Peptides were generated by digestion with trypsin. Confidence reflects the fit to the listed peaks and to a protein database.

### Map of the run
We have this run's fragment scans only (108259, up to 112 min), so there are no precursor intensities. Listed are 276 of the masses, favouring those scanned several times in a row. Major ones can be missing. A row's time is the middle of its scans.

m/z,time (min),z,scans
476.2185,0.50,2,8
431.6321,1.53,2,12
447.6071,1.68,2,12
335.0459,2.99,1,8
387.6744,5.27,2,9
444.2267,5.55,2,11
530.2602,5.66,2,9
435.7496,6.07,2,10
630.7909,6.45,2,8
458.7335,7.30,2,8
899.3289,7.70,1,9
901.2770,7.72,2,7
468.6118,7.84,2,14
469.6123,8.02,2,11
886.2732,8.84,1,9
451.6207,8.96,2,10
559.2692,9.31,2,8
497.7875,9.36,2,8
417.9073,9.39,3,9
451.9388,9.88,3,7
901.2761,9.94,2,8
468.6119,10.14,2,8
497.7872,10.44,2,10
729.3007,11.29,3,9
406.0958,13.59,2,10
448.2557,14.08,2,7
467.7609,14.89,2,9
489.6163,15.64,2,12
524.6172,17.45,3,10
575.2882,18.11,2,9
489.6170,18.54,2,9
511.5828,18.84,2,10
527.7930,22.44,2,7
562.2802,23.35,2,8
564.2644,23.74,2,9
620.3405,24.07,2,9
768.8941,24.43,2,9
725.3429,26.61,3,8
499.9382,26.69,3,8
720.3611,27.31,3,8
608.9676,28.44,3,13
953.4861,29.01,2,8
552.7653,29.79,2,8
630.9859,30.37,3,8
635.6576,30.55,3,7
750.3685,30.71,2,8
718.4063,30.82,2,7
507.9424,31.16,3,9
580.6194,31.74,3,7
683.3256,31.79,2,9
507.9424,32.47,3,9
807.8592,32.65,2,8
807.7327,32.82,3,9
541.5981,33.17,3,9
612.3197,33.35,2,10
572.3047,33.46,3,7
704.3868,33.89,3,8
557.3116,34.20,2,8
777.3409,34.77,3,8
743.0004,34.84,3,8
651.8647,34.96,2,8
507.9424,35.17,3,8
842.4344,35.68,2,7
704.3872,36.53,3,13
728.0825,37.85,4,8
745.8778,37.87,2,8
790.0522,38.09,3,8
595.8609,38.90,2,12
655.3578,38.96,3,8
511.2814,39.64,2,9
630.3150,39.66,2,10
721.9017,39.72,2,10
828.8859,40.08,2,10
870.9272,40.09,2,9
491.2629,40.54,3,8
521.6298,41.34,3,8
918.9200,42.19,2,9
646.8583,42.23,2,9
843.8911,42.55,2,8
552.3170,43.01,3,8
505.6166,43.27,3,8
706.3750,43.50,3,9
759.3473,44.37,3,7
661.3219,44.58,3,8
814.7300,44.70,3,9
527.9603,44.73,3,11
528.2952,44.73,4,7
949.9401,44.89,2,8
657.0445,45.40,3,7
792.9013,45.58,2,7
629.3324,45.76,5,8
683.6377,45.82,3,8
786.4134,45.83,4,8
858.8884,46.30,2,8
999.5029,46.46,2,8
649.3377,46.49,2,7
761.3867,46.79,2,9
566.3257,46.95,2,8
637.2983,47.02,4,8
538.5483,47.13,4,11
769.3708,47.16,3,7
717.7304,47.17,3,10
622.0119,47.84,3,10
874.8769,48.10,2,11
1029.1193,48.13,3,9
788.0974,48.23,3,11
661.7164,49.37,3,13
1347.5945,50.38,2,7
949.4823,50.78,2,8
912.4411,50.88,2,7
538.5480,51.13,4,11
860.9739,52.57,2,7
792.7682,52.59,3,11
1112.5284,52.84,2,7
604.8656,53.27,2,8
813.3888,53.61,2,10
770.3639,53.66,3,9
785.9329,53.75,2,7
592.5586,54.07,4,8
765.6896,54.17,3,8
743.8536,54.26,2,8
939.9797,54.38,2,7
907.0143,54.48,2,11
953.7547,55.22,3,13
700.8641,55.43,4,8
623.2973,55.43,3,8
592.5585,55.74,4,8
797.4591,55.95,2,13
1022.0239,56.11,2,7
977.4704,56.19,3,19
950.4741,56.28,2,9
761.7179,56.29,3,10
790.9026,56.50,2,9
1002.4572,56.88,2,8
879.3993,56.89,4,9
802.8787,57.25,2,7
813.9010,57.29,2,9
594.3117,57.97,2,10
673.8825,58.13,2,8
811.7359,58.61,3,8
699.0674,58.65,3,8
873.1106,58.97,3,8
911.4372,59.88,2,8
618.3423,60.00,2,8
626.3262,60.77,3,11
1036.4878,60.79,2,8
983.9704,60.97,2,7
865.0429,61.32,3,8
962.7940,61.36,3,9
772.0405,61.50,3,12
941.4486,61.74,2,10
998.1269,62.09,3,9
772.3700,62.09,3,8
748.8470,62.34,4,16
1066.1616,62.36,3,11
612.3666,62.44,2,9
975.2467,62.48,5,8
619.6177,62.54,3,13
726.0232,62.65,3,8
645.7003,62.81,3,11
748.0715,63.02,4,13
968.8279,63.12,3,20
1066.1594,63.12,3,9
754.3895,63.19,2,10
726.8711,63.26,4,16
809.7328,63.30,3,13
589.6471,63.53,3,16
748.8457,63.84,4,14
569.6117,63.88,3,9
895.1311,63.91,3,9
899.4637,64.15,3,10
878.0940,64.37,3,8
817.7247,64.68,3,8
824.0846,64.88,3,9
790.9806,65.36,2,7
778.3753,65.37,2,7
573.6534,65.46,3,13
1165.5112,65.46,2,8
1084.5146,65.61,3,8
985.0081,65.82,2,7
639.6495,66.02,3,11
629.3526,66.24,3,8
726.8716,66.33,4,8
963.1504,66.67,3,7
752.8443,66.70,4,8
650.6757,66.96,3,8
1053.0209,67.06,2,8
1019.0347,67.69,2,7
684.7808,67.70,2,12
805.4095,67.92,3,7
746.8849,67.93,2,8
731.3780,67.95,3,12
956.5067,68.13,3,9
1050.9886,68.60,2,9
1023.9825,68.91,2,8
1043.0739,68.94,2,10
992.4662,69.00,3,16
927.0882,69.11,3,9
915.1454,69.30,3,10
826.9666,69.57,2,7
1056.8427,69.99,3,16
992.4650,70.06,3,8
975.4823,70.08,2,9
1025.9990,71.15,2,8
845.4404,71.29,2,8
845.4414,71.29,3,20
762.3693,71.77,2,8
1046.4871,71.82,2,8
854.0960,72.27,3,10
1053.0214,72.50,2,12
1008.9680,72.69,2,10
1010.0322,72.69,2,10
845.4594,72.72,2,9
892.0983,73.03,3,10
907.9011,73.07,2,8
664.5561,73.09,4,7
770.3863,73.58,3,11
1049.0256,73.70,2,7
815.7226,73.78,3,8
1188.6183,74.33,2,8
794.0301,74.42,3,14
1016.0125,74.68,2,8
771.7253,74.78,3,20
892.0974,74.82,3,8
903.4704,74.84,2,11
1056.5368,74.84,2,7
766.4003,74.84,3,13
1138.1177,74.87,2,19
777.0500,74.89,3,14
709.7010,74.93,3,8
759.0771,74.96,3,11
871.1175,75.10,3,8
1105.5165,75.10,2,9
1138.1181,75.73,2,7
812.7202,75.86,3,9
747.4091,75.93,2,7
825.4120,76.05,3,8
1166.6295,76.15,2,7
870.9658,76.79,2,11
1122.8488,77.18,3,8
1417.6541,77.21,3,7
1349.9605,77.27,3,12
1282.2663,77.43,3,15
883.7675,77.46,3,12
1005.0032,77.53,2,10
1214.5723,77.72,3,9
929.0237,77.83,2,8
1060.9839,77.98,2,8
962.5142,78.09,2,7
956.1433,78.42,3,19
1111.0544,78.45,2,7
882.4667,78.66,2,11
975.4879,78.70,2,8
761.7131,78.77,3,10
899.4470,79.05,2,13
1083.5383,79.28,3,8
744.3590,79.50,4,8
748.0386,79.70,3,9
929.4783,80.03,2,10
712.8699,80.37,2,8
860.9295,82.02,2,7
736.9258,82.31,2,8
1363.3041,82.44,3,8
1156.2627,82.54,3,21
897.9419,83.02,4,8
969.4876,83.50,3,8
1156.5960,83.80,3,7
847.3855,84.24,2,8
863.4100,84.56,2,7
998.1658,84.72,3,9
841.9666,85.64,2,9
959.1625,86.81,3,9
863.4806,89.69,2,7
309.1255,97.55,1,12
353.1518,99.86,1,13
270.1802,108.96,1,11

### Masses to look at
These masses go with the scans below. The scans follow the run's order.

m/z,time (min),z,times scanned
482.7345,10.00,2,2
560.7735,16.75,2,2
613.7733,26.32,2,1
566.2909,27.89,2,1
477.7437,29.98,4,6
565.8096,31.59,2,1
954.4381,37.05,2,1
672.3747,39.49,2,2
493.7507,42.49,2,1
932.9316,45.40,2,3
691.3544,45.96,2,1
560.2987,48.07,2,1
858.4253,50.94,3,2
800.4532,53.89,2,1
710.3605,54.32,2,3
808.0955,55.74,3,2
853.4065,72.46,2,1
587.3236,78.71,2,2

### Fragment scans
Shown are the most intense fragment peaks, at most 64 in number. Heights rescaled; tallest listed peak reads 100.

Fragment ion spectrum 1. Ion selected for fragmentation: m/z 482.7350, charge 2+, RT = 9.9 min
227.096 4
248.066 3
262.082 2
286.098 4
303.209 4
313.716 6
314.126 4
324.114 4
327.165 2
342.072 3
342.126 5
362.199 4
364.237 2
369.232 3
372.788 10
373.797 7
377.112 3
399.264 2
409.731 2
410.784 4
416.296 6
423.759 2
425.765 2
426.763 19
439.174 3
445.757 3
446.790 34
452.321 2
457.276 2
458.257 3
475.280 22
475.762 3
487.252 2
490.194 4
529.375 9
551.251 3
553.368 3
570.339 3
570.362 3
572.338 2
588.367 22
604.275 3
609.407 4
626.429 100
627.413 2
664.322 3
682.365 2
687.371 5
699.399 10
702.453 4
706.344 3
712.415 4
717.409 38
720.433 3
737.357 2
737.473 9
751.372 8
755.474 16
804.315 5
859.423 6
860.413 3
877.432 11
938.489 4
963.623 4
Matches:
1. SC(cam)EILNTK	confident, 99%
What each peak is:
ion	m/z
y3+	362.199
y4+	475.280
y5+	588.367
y6+	717.409
y7+	877.432
b2+	248.066
b3+	377.112
b4+	490.194
y4-H2O+	457.276
y4-NH3+	458.257
y5-H2O+	570.362
y6-H2O+	699.399
y7-H2O+	859.423
y7-NH3+	860.413

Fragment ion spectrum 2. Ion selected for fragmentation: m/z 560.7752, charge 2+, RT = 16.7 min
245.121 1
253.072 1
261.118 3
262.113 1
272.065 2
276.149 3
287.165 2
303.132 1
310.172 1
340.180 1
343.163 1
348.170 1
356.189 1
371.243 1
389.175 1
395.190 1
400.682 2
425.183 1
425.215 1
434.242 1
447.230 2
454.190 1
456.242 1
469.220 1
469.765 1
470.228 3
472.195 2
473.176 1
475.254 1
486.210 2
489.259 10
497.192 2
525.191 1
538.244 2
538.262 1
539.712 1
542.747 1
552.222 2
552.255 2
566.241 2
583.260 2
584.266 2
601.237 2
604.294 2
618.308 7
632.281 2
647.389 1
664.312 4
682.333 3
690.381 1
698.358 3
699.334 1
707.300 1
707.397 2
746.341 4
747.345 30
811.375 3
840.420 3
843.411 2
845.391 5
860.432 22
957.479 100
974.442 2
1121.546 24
Matches:
1. YPIEENVEK	confident, 99%
What each peak is:
ion	m/z
y2+	276.149
y4+	489.259
y5+	618.308
y6+	747.345
y7+	860.432
y8+	957.479
b2+	261.118
b5+	632.281
b6+	746.341
b7+	845.391
b8+	974.442
y7-NH3+	843.411
b3-H2O+	356.189
a5+	604.294
prec-NH3++	552.255
int. PIEENV	682.333

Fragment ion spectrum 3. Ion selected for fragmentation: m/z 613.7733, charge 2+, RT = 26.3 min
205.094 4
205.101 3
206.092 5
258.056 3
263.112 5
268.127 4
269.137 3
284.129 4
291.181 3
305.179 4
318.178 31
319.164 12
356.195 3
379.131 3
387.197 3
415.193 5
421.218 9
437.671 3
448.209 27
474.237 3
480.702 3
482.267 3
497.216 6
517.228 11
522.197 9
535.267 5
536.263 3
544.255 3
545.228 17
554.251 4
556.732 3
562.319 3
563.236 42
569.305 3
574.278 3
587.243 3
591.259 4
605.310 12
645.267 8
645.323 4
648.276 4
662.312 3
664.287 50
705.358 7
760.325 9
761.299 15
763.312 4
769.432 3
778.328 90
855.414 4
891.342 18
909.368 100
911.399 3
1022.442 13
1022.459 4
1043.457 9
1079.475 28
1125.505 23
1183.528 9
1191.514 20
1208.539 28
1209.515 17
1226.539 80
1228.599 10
Matches:
1. FGIMNTDESGR	confident, 99%
What each peak is:
ion	m/z
y3+	319.164
y4+	448.209
y5+	563.236
y6+	664.287
y7+	778.328
y8+	909.368
y9+	1022.459
y10+	1079.475
b2+	205.094
b3+	318.178
y5-H2O+	545.228
y7-H2O+	760.325
y7-NH3+	761.299
b8-NH3+	891.342
prec+	1226.539

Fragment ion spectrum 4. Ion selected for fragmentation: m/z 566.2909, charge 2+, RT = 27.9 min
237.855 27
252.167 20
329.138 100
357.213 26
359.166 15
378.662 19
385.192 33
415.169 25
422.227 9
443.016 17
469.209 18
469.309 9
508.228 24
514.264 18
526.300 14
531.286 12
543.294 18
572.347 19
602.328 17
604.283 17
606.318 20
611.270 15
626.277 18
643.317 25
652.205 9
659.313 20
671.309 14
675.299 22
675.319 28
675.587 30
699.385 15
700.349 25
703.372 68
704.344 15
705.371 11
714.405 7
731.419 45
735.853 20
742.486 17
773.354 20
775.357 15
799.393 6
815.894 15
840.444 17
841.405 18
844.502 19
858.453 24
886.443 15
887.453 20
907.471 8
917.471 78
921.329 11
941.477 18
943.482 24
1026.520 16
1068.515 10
Matches: unknown

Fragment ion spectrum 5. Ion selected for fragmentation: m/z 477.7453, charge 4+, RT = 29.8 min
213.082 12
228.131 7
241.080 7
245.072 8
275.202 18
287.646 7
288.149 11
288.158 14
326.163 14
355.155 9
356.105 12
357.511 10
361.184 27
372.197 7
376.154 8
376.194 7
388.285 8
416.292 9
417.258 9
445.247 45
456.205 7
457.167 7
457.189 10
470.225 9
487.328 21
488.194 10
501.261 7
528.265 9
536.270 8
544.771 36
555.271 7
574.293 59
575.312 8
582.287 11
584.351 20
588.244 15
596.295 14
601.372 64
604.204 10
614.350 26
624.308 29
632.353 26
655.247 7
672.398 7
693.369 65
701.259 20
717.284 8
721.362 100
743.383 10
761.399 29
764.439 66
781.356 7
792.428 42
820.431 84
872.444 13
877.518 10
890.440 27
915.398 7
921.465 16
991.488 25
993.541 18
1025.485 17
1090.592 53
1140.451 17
Matches:
1. PPLHEFVPTEEEDIKK	confident, 99%
What each peak is:
ion	m/z
y2+	275.202
y3+	388.285
y5+	632.353
y6+	761.399
y7+	890.440
y8+	991.488
y9++	544.771
b4+	445.247
b5+	574.293
b6+	721.362
b6++	361.184
b7+	820.431
y5-H2O+	614.350
y6-H2O+	743.383
y6-H2O++	372.197
a4+	417.258
a6+	693.369
int. PTEE	457.189
int. PLHEF	624.308
int. PTEEED	701.259

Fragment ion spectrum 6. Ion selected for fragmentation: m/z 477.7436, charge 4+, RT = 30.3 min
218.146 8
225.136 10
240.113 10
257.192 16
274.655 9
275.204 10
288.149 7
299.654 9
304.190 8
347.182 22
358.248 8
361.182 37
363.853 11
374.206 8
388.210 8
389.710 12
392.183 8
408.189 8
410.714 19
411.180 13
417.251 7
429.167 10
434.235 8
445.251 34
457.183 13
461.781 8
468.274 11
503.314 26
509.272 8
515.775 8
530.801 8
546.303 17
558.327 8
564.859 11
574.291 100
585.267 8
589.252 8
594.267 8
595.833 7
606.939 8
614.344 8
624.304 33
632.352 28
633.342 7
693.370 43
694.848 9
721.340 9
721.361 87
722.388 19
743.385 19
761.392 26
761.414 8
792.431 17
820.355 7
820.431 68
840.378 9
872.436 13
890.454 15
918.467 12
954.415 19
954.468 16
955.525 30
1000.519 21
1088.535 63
The same precursor as scan 5. Shared peaks include scan 5's b5+, b6+, b6++, b7+, y2+, y5+, y6+ and y7+.
Matches:
1. PPLHEFVPTEEEDIKK	confident, 99%
What each peak is:
ion	m/z
y2+	275.204
y4+	503.314
y5+	632.352
y6+	761.392
y7+	890.454
y9+	1088.535
b4+	445.251
b5+	574.291
b6+	721.361
b6++	361.182
b7+	820.431
b7++	410.714
y2-H2O+	257.192
y5-H2O+	614.344
y6-H2O+	743.385
y7-H2O+	872.436
b9-H2O+	1000.519
a7+	792.431
int. PLHEF	624.304

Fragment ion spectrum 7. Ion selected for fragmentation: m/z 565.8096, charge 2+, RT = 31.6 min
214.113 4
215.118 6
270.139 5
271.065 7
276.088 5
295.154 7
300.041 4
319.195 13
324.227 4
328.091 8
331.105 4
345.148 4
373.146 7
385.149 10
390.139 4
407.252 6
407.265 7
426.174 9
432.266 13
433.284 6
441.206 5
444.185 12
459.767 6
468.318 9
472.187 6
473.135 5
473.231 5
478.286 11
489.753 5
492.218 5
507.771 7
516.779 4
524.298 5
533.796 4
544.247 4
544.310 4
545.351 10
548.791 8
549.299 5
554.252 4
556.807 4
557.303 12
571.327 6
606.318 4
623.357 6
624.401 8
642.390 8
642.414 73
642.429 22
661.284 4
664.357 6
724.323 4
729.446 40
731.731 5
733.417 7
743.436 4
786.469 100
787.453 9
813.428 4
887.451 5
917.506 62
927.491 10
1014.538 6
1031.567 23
Matches:
1. VNMGSPILTAK	confident, 99%
What each peak is:
ion	m/z
y3+	319.195
y6+	642.414
y7+	729.446
y8+	786.469
y9+	917.506
y6-H2O+	624.401
y10-NH3++	507.771
b4-NH3+	385.149
b5-NH3+	472.187
prec-H2O++	556.807
prec-NH3++	557.303
int. PIL	324.227
int. NMGS	390.139

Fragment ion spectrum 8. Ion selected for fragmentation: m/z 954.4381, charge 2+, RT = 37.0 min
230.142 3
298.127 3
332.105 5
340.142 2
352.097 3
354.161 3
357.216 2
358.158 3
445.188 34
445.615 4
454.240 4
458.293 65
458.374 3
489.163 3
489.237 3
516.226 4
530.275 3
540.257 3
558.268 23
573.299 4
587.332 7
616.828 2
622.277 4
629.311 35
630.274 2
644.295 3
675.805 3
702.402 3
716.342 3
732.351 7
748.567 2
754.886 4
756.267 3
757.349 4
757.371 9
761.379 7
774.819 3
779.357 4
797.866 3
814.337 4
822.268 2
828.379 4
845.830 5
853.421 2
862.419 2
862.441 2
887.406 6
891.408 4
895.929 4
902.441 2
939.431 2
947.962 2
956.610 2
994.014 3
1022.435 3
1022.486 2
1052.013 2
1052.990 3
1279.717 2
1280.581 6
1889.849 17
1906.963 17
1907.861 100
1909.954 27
Matches:
1. SDIEIAQEC(cam)EM(ox)QPITK	probable, 90%
What each peak is:
ion	m/z
y4+	458.293
y7+	862.441
y11++	675.805
y12++	732.351
y14++	853.421
b4+	445.188
b5+	558.268
b6+	629.311
b7+	757.371
b5-H2O+	540.257
prec+	1907.861
int. DIE	358.158

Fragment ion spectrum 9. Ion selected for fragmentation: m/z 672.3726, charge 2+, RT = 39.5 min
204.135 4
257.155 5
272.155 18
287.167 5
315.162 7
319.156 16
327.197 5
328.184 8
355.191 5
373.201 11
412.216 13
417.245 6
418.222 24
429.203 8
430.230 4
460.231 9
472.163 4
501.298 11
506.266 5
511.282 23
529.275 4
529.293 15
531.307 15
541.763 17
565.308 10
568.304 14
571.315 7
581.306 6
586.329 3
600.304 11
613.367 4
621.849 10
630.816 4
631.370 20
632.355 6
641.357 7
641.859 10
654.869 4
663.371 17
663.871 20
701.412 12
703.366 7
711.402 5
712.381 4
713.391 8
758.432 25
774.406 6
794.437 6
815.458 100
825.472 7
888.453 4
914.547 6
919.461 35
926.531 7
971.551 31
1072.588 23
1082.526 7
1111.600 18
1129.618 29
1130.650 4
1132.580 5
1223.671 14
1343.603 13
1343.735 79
Matches:
1. TLGTGVGGGIIVDGK	confident, 99%
What each peak is:
ion	m/z
y2+	204.135
y3+	319.156
y4+	418.222
y5+	531.307
y7+	701.412
y8+	758.432
y9+	815.458
y10+	914.547
y11+	971.551
y12+	1072.588
y13+	1129.618
y13++	565.308
y14++	621.849
b3+	272.155
b4+	373.201
b5+	430.230
b6+	529.293
b7+	586.329
b11+	926.531
y13-H2O+	1111.600
b4-H2O+	355.191
b5-H2O+	412.216
b6-H2O+	511.282
b7-H2O+	568.304
a6+	501.298
prec-H2O++	663.371
prec-NH3++	663.871
prec+	1343.735
int. GTGV	315.162
int. IVD	328.184

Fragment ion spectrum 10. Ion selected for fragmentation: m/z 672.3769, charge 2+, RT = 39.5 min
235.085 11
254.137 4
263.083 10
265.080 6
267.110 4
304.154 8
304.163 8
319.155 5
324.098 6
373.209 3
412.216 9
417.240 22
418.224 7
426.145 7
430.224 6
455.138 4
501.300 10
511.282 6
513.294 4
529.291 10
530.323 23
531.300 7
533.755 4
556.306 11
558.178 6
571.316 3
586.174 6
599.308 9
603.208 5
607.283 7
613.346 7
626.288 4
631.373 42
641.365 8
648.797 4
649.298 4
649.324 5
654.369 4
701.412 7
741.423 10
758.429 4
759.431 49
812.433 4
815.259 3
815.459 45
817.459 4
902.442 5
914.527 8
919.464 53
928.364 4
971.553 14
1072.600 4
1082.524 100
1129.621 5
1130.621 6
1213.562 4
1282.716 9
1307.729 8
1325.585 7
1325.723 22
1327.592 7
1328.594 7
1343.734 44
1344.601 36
Same precursor as scan 9 and at about the same time. The peaks in common include that scan's y5+, y7+, y8+, y9+, y10+, y11+, y12+ and y13+.
Matches:
1. TLGTGVGGGIIVDGK	confident, 99%
What each peak is:
ion	m/z
y3+	319.155
y4+	418.224
y5+	531.300
y7+	701.412
y8+	758.429
y9+	815.459
y10+	914.527
y11+	971.553
y12+	1072.600
y13+	1129.621
b4+	373.209
b5+	430.224
b6+	529.291
y5-H2O+	513.294
y8-NH3+	741.423
y13-H2O++	556.306
y14-NH3++	613.346
b5-H2O+	412.216
b6-H2O+	511.282
a6+	501.300
y13+ M+1	1130.621

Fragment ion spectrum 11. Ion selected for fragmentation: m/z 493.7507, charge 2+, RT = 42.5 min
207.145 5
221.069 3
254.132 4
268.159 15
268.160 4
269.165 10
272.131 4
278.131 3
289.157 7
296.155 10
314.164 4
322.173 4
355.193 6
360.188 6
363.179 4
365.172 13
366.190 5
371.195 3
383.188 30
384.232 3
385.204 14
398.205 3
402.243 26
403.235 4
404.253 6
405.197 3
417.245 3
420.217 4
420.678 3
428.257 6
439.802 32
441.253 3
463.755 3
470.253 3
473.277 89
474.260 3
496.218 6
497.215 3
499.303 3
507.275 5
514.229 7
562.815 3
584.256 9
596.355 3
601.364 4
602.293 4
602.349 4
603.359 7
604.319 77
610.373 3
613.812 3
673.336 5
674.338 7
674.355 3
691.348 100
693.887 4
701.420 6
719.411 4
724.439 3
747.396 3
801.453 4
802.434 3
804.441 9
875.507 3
Matches:
1. (pyro)-QAISMALNR	confident, 99%
What each peak is:
ion	m/z
y2+	289.157
y3+	402.243
y4+	473.277
y5+	604.319
y6+	691.348
y7+	804.441
b3+	296.155
b4+	383.188
b5+	514.229
y2-NH3+	272.131
y3-H2O+	384.232
y6-H2O+	673.336
b4-H2O+	365.172
b5-H2O+	496.218
a3+	268.160
a4+	355.193

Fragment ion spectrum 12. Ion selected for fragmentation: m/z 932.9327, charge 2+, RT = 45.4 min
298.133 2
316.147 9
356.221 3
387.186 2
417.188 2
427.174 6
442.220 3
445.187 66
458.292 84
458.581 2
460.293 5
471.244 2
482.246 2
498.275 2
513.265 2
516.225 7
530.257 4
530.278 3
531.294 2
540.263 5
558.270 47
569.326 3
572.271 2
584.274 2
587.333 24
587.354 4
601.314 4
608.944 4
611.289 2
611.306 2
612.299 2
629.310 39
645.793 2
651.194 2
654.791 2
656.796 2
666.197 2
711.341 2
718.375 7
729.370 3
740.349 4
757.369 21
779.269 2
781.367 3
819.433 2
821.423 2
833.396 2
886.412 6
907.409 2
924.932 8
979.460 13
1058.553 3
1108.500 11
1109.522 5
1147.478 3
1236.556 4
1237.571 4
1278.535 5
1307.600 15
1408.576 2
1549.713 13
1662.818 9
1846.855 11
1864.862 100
Matches:
1. SDIEIAQEC(cam)TMEPITK	confident, 99%
What each peak is:
ion	m/z
y4+	458.292
y5+	587.333
y6+	718.375
y7+	819.433
y8+	979.460
y9+	1108.500
y10+	1236.556
y11+	1307.600
y13+	1549.713
y14+	1662.818
b3+	316.147
b4+	445.187
b5+	558.270
b6+	629.310
b7+	757.369
b8+	886.412
b10+	1147.478
b11+	1278.535
y5-H2O+	569.326
y11-NH3++	645.793
b3-H2O+	298.133
b4-H2O+	427.174
b5-H2O+	540.263
b6-H2O+	611.306
b7-NH3+	740.349
a5+	530.278
a6+	601.314
a7+	729.370
prec+	1864.862
int. DIEI	471.244

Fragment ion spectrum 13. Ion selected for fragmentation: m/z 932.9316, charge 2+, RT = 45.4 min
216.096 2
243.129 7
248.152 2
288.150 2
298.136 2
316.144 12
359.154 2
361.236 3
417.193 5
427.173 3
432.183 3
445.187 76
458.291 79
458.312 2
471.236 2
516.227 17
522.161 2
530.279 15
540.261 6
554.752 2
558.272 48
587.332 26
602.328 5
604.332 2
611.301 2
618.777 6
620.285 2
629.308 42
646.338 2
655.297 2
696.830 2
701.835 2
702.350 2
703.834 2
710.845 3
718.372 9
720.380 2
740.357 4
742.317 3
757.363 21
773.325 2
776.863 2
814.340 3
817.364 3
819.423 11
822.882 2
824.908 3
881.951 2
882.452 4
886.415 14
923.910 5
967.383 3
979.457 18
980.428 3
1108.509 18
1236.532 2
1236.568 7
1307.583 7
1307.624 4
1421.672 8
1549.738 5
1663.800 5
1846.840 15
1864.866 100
The same precursor as scan 12 and at about the same time. Recurring here: that scan's y5+, y6+, y7+, y8+, y9+, y10+, y11+ and y13+.
Matches:
1. SDIEIAQEC(cam)TMEPITK	confident, 99%
What each peak is:
ion	m/z
y3+	361.236
y4+	458.291
y5+	587.332
y6+	718.372
y7+	819.423
y8+	979.457
y9+	1108.509
y9++	554.752
y10+	1236.568
y10++	618.777
y11+	1307.583
y12++	710.845
y13+	1549.738
b3+	316.144
b4+	445.187
b5+	558.272
b6+	629.308
b7+	757.363
b8+	886.415
y12-H2O++	701.835
y14-H2O++	822.882
b3-H2O+	298.136
b4-H2O+	427.173
b5-H2O+	540.261
b6-H2O+	611.301
a3+	288.150
a4+	417.193
a5+	530.279
prec-H2O++	923.910
int. EC(cam)TM	522.161

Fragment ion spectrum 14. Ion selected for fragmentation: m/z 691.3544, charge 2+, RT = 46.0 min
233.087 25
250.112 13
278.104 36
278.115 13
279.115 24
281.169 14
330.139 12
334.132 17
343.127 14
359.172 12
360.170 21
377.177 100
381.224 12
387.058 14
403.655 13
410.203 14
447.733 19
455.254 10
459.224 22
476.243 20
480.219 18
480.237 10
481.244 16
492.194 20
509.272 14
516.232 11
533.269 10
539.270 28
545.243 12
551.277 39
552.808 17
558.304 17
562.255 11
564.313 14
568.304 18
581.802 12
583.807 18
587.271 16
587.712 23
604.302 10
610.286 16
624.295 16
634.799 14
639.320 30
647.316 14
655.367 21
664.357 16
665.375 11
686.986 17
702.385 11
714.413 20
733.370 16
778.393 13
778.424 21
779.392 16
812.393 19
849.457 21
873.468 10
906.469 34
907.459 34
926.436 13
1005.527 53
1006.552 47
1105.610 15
Matches:
1. NYVVGANIAGFEK	confident, 99%
What each peak is:
ion	m/z
y4+	480.237
y5+	551.277
y6+	664.357
y7+	778.424
y8+	849.457
y9+	906.469
y10+	1005.527
y11++	552.808
b2+	278.115
b3+	377.177
b4+	476.243
b5+	533.269
b6+	604.302
b3-H2O+	359.172
b4-NH3+	459.224
b5-NH3+	516.232
b6-NH3+	587.271
a2+	250.112

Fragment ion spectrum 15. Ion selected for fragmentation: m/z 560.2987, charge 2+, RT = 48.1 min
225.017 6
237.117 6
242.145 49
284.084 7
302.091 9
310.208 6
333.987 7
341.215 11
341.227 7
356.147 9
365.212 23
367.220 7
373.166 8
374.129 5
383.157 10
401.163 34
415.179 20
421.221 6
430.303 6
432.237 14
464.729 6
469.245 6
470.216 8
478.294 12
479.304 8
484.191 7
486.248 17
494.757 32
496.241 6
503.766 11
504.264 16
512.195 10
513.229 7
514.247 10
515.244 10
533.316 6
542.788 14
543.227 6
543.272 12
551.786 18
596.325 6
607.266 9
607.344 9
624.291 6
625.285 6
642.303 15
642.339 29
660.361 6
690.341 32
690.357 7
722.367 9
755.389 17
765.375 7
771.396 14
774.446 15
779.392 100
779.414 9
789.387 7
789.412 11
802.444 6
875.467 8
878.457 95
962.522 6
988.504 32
Matches:
1. LQVGDEIKFA	confident, 99%
What each peak is:
ion	m/z
y3+	365.212
y4+	478.294
y5+	607.344
y6+	722.367
y7+	779.392
y8+	878.457
y9++	503.766
b2+	242.145
b3+	341.215
b6+	642.303
b7+	755.389
y9-H2O+	988.504
y9-H2O++	494.757
b5-NH3+	496.241
b6-H2O+	624.291
b6-NH3+	625.285
prec-NH3++	551.786
int. VGDE	401.163
int. GDEI	415.179

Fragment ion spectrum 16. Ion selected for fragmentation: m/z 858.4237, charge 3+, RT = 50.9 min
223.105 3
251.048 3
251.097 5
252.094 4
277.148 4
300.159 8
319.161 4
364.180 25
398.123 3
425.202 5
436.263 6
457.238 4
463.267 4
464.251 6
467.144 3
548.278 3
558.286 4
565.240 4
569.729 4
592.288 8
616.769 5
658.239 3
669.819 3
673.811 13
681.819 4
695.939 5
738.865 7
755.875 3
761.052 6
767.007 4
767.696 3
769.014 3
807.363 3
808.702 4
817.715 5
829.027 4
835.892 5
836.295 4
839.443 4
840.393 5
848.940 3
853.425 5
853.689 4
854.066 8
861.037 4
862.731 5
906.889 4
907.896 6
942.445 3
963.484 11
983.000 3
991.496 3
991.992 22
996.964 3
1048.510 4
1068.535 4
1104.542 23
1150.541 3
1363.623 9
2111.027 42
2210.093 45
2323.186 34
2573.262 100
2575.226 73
Matches: none found

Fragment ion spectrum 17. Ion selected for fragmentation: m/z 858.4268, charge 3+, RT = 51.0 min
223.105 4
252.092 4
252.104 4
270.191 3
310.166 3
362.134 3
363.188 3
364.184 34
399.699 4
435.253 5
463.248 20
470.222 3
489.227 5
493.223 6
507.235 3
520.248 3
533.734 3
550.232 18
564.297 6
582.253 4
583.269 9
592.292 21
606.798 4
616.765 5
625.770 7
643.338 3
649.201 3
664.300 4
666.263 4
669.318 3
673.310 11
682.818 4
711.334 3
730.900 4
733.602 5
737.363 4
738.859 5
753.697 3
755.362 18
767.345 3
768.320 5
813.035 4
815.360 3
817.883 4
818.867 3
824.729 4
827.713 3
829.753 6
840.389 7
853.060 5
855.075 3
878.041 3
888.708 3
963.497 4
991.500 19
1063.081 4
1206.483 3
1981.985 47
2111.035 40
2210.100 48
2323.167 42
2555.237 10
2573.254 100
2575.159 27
Matches: unassigned

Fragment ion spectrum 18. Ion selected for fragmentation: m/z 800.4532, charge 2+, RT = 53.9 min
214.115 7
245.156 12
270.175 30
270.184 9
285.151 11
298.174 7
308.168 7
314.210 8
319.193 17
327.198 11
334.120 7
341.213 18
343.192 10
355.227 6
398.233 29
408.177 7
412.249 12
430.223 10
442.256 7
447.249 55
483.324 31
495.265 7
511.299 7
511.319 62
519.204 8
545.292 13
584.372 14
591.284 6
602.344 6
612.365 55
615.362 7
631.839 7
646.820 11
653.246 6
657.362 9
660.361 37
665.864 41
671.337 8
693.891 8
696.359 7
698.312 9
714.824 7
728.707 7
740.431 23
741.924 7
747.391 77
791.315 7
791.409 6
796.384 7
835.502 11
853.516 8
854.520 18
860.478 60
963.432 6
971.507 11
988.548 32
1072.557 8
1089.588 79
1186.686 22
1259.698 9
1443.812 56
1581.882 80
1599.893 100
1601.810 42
Matches:
1. GVLAGLTQISNVQATK	confident, 99%
What each peak is:
ion	m/z
y3+	319.193
y4+	447.249
y6+	660.361
y7+	747.391
y8+	860.478
y9+	988.548
y10+	1089.588
y10++	545.292
y12+	1259.698
y13++	665.864
y14+	1443.812
b3+	270.184
b4+	341.213
b5+	398.233
b6+	511.319
b7+	612.365
b8+	740.431
b9+	853.516
y4-NH3+	430.223
y9-NH3+	971.507
y10-NH3+	1072.557
y13-NH3++	657.362
b9-H2O+	835.502
a6+	483.324
a7+	584.372
prec+	1599.893
int. NV	214.115
int. LTQ	343.192

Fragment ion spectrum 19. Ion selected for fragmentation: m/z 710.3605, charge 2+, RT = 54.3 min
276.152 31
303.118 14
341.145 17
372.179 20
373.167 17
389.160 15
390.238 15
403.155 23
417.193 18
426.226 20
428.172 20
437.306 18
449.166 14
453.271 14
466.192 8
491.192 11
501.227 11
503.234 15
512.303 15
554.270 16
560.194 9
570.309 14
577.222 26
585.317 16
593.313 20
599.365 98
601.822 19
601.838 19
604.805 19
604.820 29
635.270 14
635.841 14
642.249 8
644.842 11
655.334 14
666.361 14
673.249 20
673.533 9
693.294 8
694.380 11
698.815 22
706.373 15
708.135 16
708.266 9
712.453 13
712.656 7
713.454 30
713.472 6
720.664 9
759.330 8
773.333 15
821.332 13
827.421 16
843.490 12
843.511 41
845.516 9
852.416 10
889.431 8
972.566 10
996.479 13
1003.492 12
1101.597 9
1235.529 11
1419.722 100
Matches:
1. MSTEQMLPIIEK	confident, 99%
What each peak is:
ion	m/z
y2+	276.152
y5+	599.365
y6+	712.453
y7+	843.511
y11++	644.842
b4+	449.166
b5+	577.222
b6+	708.266
b7+	821.332
y11-H2O++	635.841
b5-NH3+	560.194
int. LPII	437.306

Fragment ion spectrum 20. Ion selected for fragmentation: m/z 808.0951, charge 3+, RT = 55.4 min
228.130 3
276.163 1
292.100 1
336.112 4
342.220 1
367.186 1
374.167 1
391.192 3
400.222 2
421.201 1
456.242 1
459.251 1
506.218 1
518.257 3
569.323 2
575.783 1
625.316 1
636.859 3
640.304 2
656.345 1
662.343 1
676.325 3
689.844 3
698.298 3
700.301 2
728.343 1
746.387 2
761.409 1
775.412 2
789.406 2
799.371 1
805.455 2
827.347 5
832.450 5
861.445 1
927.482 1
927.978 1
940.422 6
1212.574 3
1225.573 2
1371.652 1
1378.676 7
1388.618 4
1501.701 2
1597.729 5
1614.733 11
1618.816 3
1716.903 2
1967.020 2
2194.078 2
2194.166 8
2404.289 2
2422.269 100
Matches:
1. VEAGVLHVSEEVEIVGIKEETR	confident, 99%
What each peak is:
ion	m/z
y2+	276.163
y5+	662.343
y7+	832.450
y11++	636.859
y15+	1716.903
y16++	927.482
y17+	1967.020
y20+	2194.166
b5+	456.242
b6+	569.323
b8+	805.455
b11++	575.783
b12++	625.316
b13+	1378.676
b13++	689.844
b14++	746.387
prec+	2422.269
y16++ M+1	927.978

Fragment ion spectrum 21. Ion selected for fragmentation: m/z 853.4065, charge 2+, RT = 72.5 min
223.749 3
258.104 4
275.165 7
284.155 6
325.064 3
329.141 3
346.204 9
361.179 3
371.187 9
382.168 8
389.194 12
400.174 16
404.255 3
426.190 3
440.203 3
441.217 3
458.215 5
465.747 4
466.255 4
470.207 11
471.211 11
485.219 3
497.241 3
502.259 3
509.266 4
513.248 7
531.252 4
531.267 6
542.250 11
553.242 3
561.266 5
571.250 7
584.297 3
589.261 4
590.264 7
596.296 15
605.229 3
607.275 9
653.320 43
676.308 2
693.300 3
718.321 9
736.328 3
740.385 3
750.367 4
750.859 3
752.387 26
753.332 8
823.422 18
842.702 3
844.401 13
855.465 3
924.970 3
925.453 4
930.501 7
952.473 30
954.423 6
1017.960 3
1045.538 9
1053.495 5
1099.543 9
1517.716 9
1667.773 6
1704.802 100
Matches:
1. TSLSSMFEAVGSYAAGK	confident, 99%
What each peak is:
ion	m/z
y3+	275.165
y4+	346.204
y5+	509.266
y6+	596.296
y7+	653.320
y8+	752.387
y9+	823.422
y10+	952.473
y11+	1099.543
y15+	1517.716
b4+	389.194
b6+	607.275
b9+	954.423
b10+	1053.495
y15-H2O++	750.367
y15-NH3++	750.859
b3-H2O+	284.155
b4-H2O+	371.187
b5-H2O+	458.215
b6-H2O+	589.261
b7-H2O+	736.328
prec-H2O++	844.401
Likely interfering peptide: AADAAAAIGEGLQAFC(cam)IPGSVADTRK, 3+, precursor 854.09. Ions: b3+ 258.104, b4+ 329.141, y3+ 404.255, b7+ 542.250

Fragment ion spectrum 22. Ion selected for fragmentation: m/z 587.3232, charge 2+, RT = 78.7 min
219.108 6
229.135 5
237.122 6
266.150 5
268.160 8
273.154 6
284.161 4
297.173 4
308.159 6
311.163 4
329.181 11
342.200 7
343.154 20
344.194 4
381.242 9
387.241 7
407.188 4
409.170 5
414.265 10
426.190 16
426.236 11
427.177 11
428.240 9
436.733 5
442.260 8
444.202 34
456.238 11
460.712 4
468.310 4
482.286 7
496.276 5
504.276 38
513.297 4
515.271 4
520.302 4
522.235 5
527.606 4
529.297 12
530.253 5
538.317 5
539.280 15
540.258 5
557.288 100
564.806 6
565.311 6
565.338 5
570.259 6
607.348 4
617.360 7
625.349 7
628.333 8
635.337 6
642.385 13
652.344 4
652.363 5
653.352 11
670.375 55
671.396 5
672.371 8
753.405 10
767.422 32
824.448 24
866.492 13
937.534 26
Matches:
1. ITNIDIPVAFA	confident, 99%
What each peak is:
ion	m/z
y2+	237.122
y3+	308.159
y5+	504.276
y6+	617.360
b3+	329.181
b4+	442.260
b5+	557.288
b6+	670.375
b7+	767.422
b8+	866.492
b9+	937.534
b3-H2O+	311.163
b5-H2O+	539.280
b5-NH3+	540.258
b6-H2O+	652.363
b6-NH3+	653.352
a4+	414.265
a5+	529.297
int. IDI	342.200

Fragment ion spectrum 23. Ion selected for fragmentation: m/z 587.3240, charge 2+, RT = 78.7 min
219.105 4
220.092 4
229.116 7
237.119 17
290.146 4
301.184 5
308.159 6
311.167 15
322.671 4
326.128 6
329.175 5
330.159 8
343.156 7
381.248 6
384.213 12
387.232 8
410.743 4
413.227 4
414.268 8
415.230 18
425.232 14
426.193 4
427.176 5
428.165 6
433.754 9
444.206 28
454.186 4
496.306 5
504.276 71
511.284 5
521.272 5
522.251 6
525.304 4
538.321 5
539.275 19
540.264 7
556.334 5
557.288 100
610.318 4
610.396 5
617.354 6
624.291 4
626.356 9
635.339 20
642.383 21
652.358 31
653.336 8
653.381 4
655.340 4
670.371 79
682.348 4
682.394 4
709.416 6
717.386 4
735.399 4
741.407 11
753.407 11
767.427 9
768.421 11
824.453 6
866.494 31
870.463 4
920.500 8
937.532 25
The same precursor as scan 22 and at about the same time. The peaks in common include scan 22's b6+, b7+, b8+, b9+, y2+, y3+, y5+ and y6+.
Matches:
1. ITNIDIPVAFA	confident, 98%
What each peak is:
ion	m/z
y2+	237.119
y3+	308.159
y5+	504.276
y6+	617.354
b3+	329.175
b5+	557.288
b6+	670.371
b7+	767.427
b8+	866.494
b9+	937.532
y3-H2O+	290.146
b3-H2O+	311.167
b4-NH3+	425.232
b5-H2O+	539.275
b5-NH3+	540.264
b6-H2O+	652.358
b6-NH3+	653.336
b9-NH3+	920.500
a3+	301.184
int. ID	229.116
int. NID	343.156
int. IPVA	381.248
int. PVAF	415.230
int. TNID	444.206

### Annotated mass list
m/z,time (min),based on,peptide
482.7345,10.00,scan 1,SC(cam)EILNTK
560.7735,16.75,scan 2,YPIEENVEK
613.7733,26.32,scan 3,FGIMNTDESGR
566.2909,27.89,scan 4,unknown
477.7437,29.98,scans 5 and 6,PPLHEFVPTEEEDIKK
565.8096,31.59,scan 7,VNMGSPILTAK
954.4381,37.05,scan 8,SDIEIAQEC(cam)EM(ox)QPITK
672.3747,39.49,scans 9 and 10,TLGTGVGGGIIVDGK
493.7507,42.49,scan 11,(pyro)-QAISMALNR
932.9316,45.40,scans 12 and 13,SDIEIAQEC(cam)TMEPITK
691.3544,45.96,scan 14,NYVVGANIAGFEK
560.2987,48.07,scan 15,LQVGDEIKFA
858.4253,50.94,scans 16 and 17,unknown
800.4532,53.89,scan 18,GVLAGLTQISNVQATK
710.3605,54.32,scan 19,MSTEQMLPIIEK
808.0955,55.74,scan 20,VEAGVLHVSEEVEIVGIKEETR
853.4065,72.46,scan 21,TSLSSMFEAVGSYAAGK
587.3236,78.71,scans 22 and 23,ITNIDIPVAFA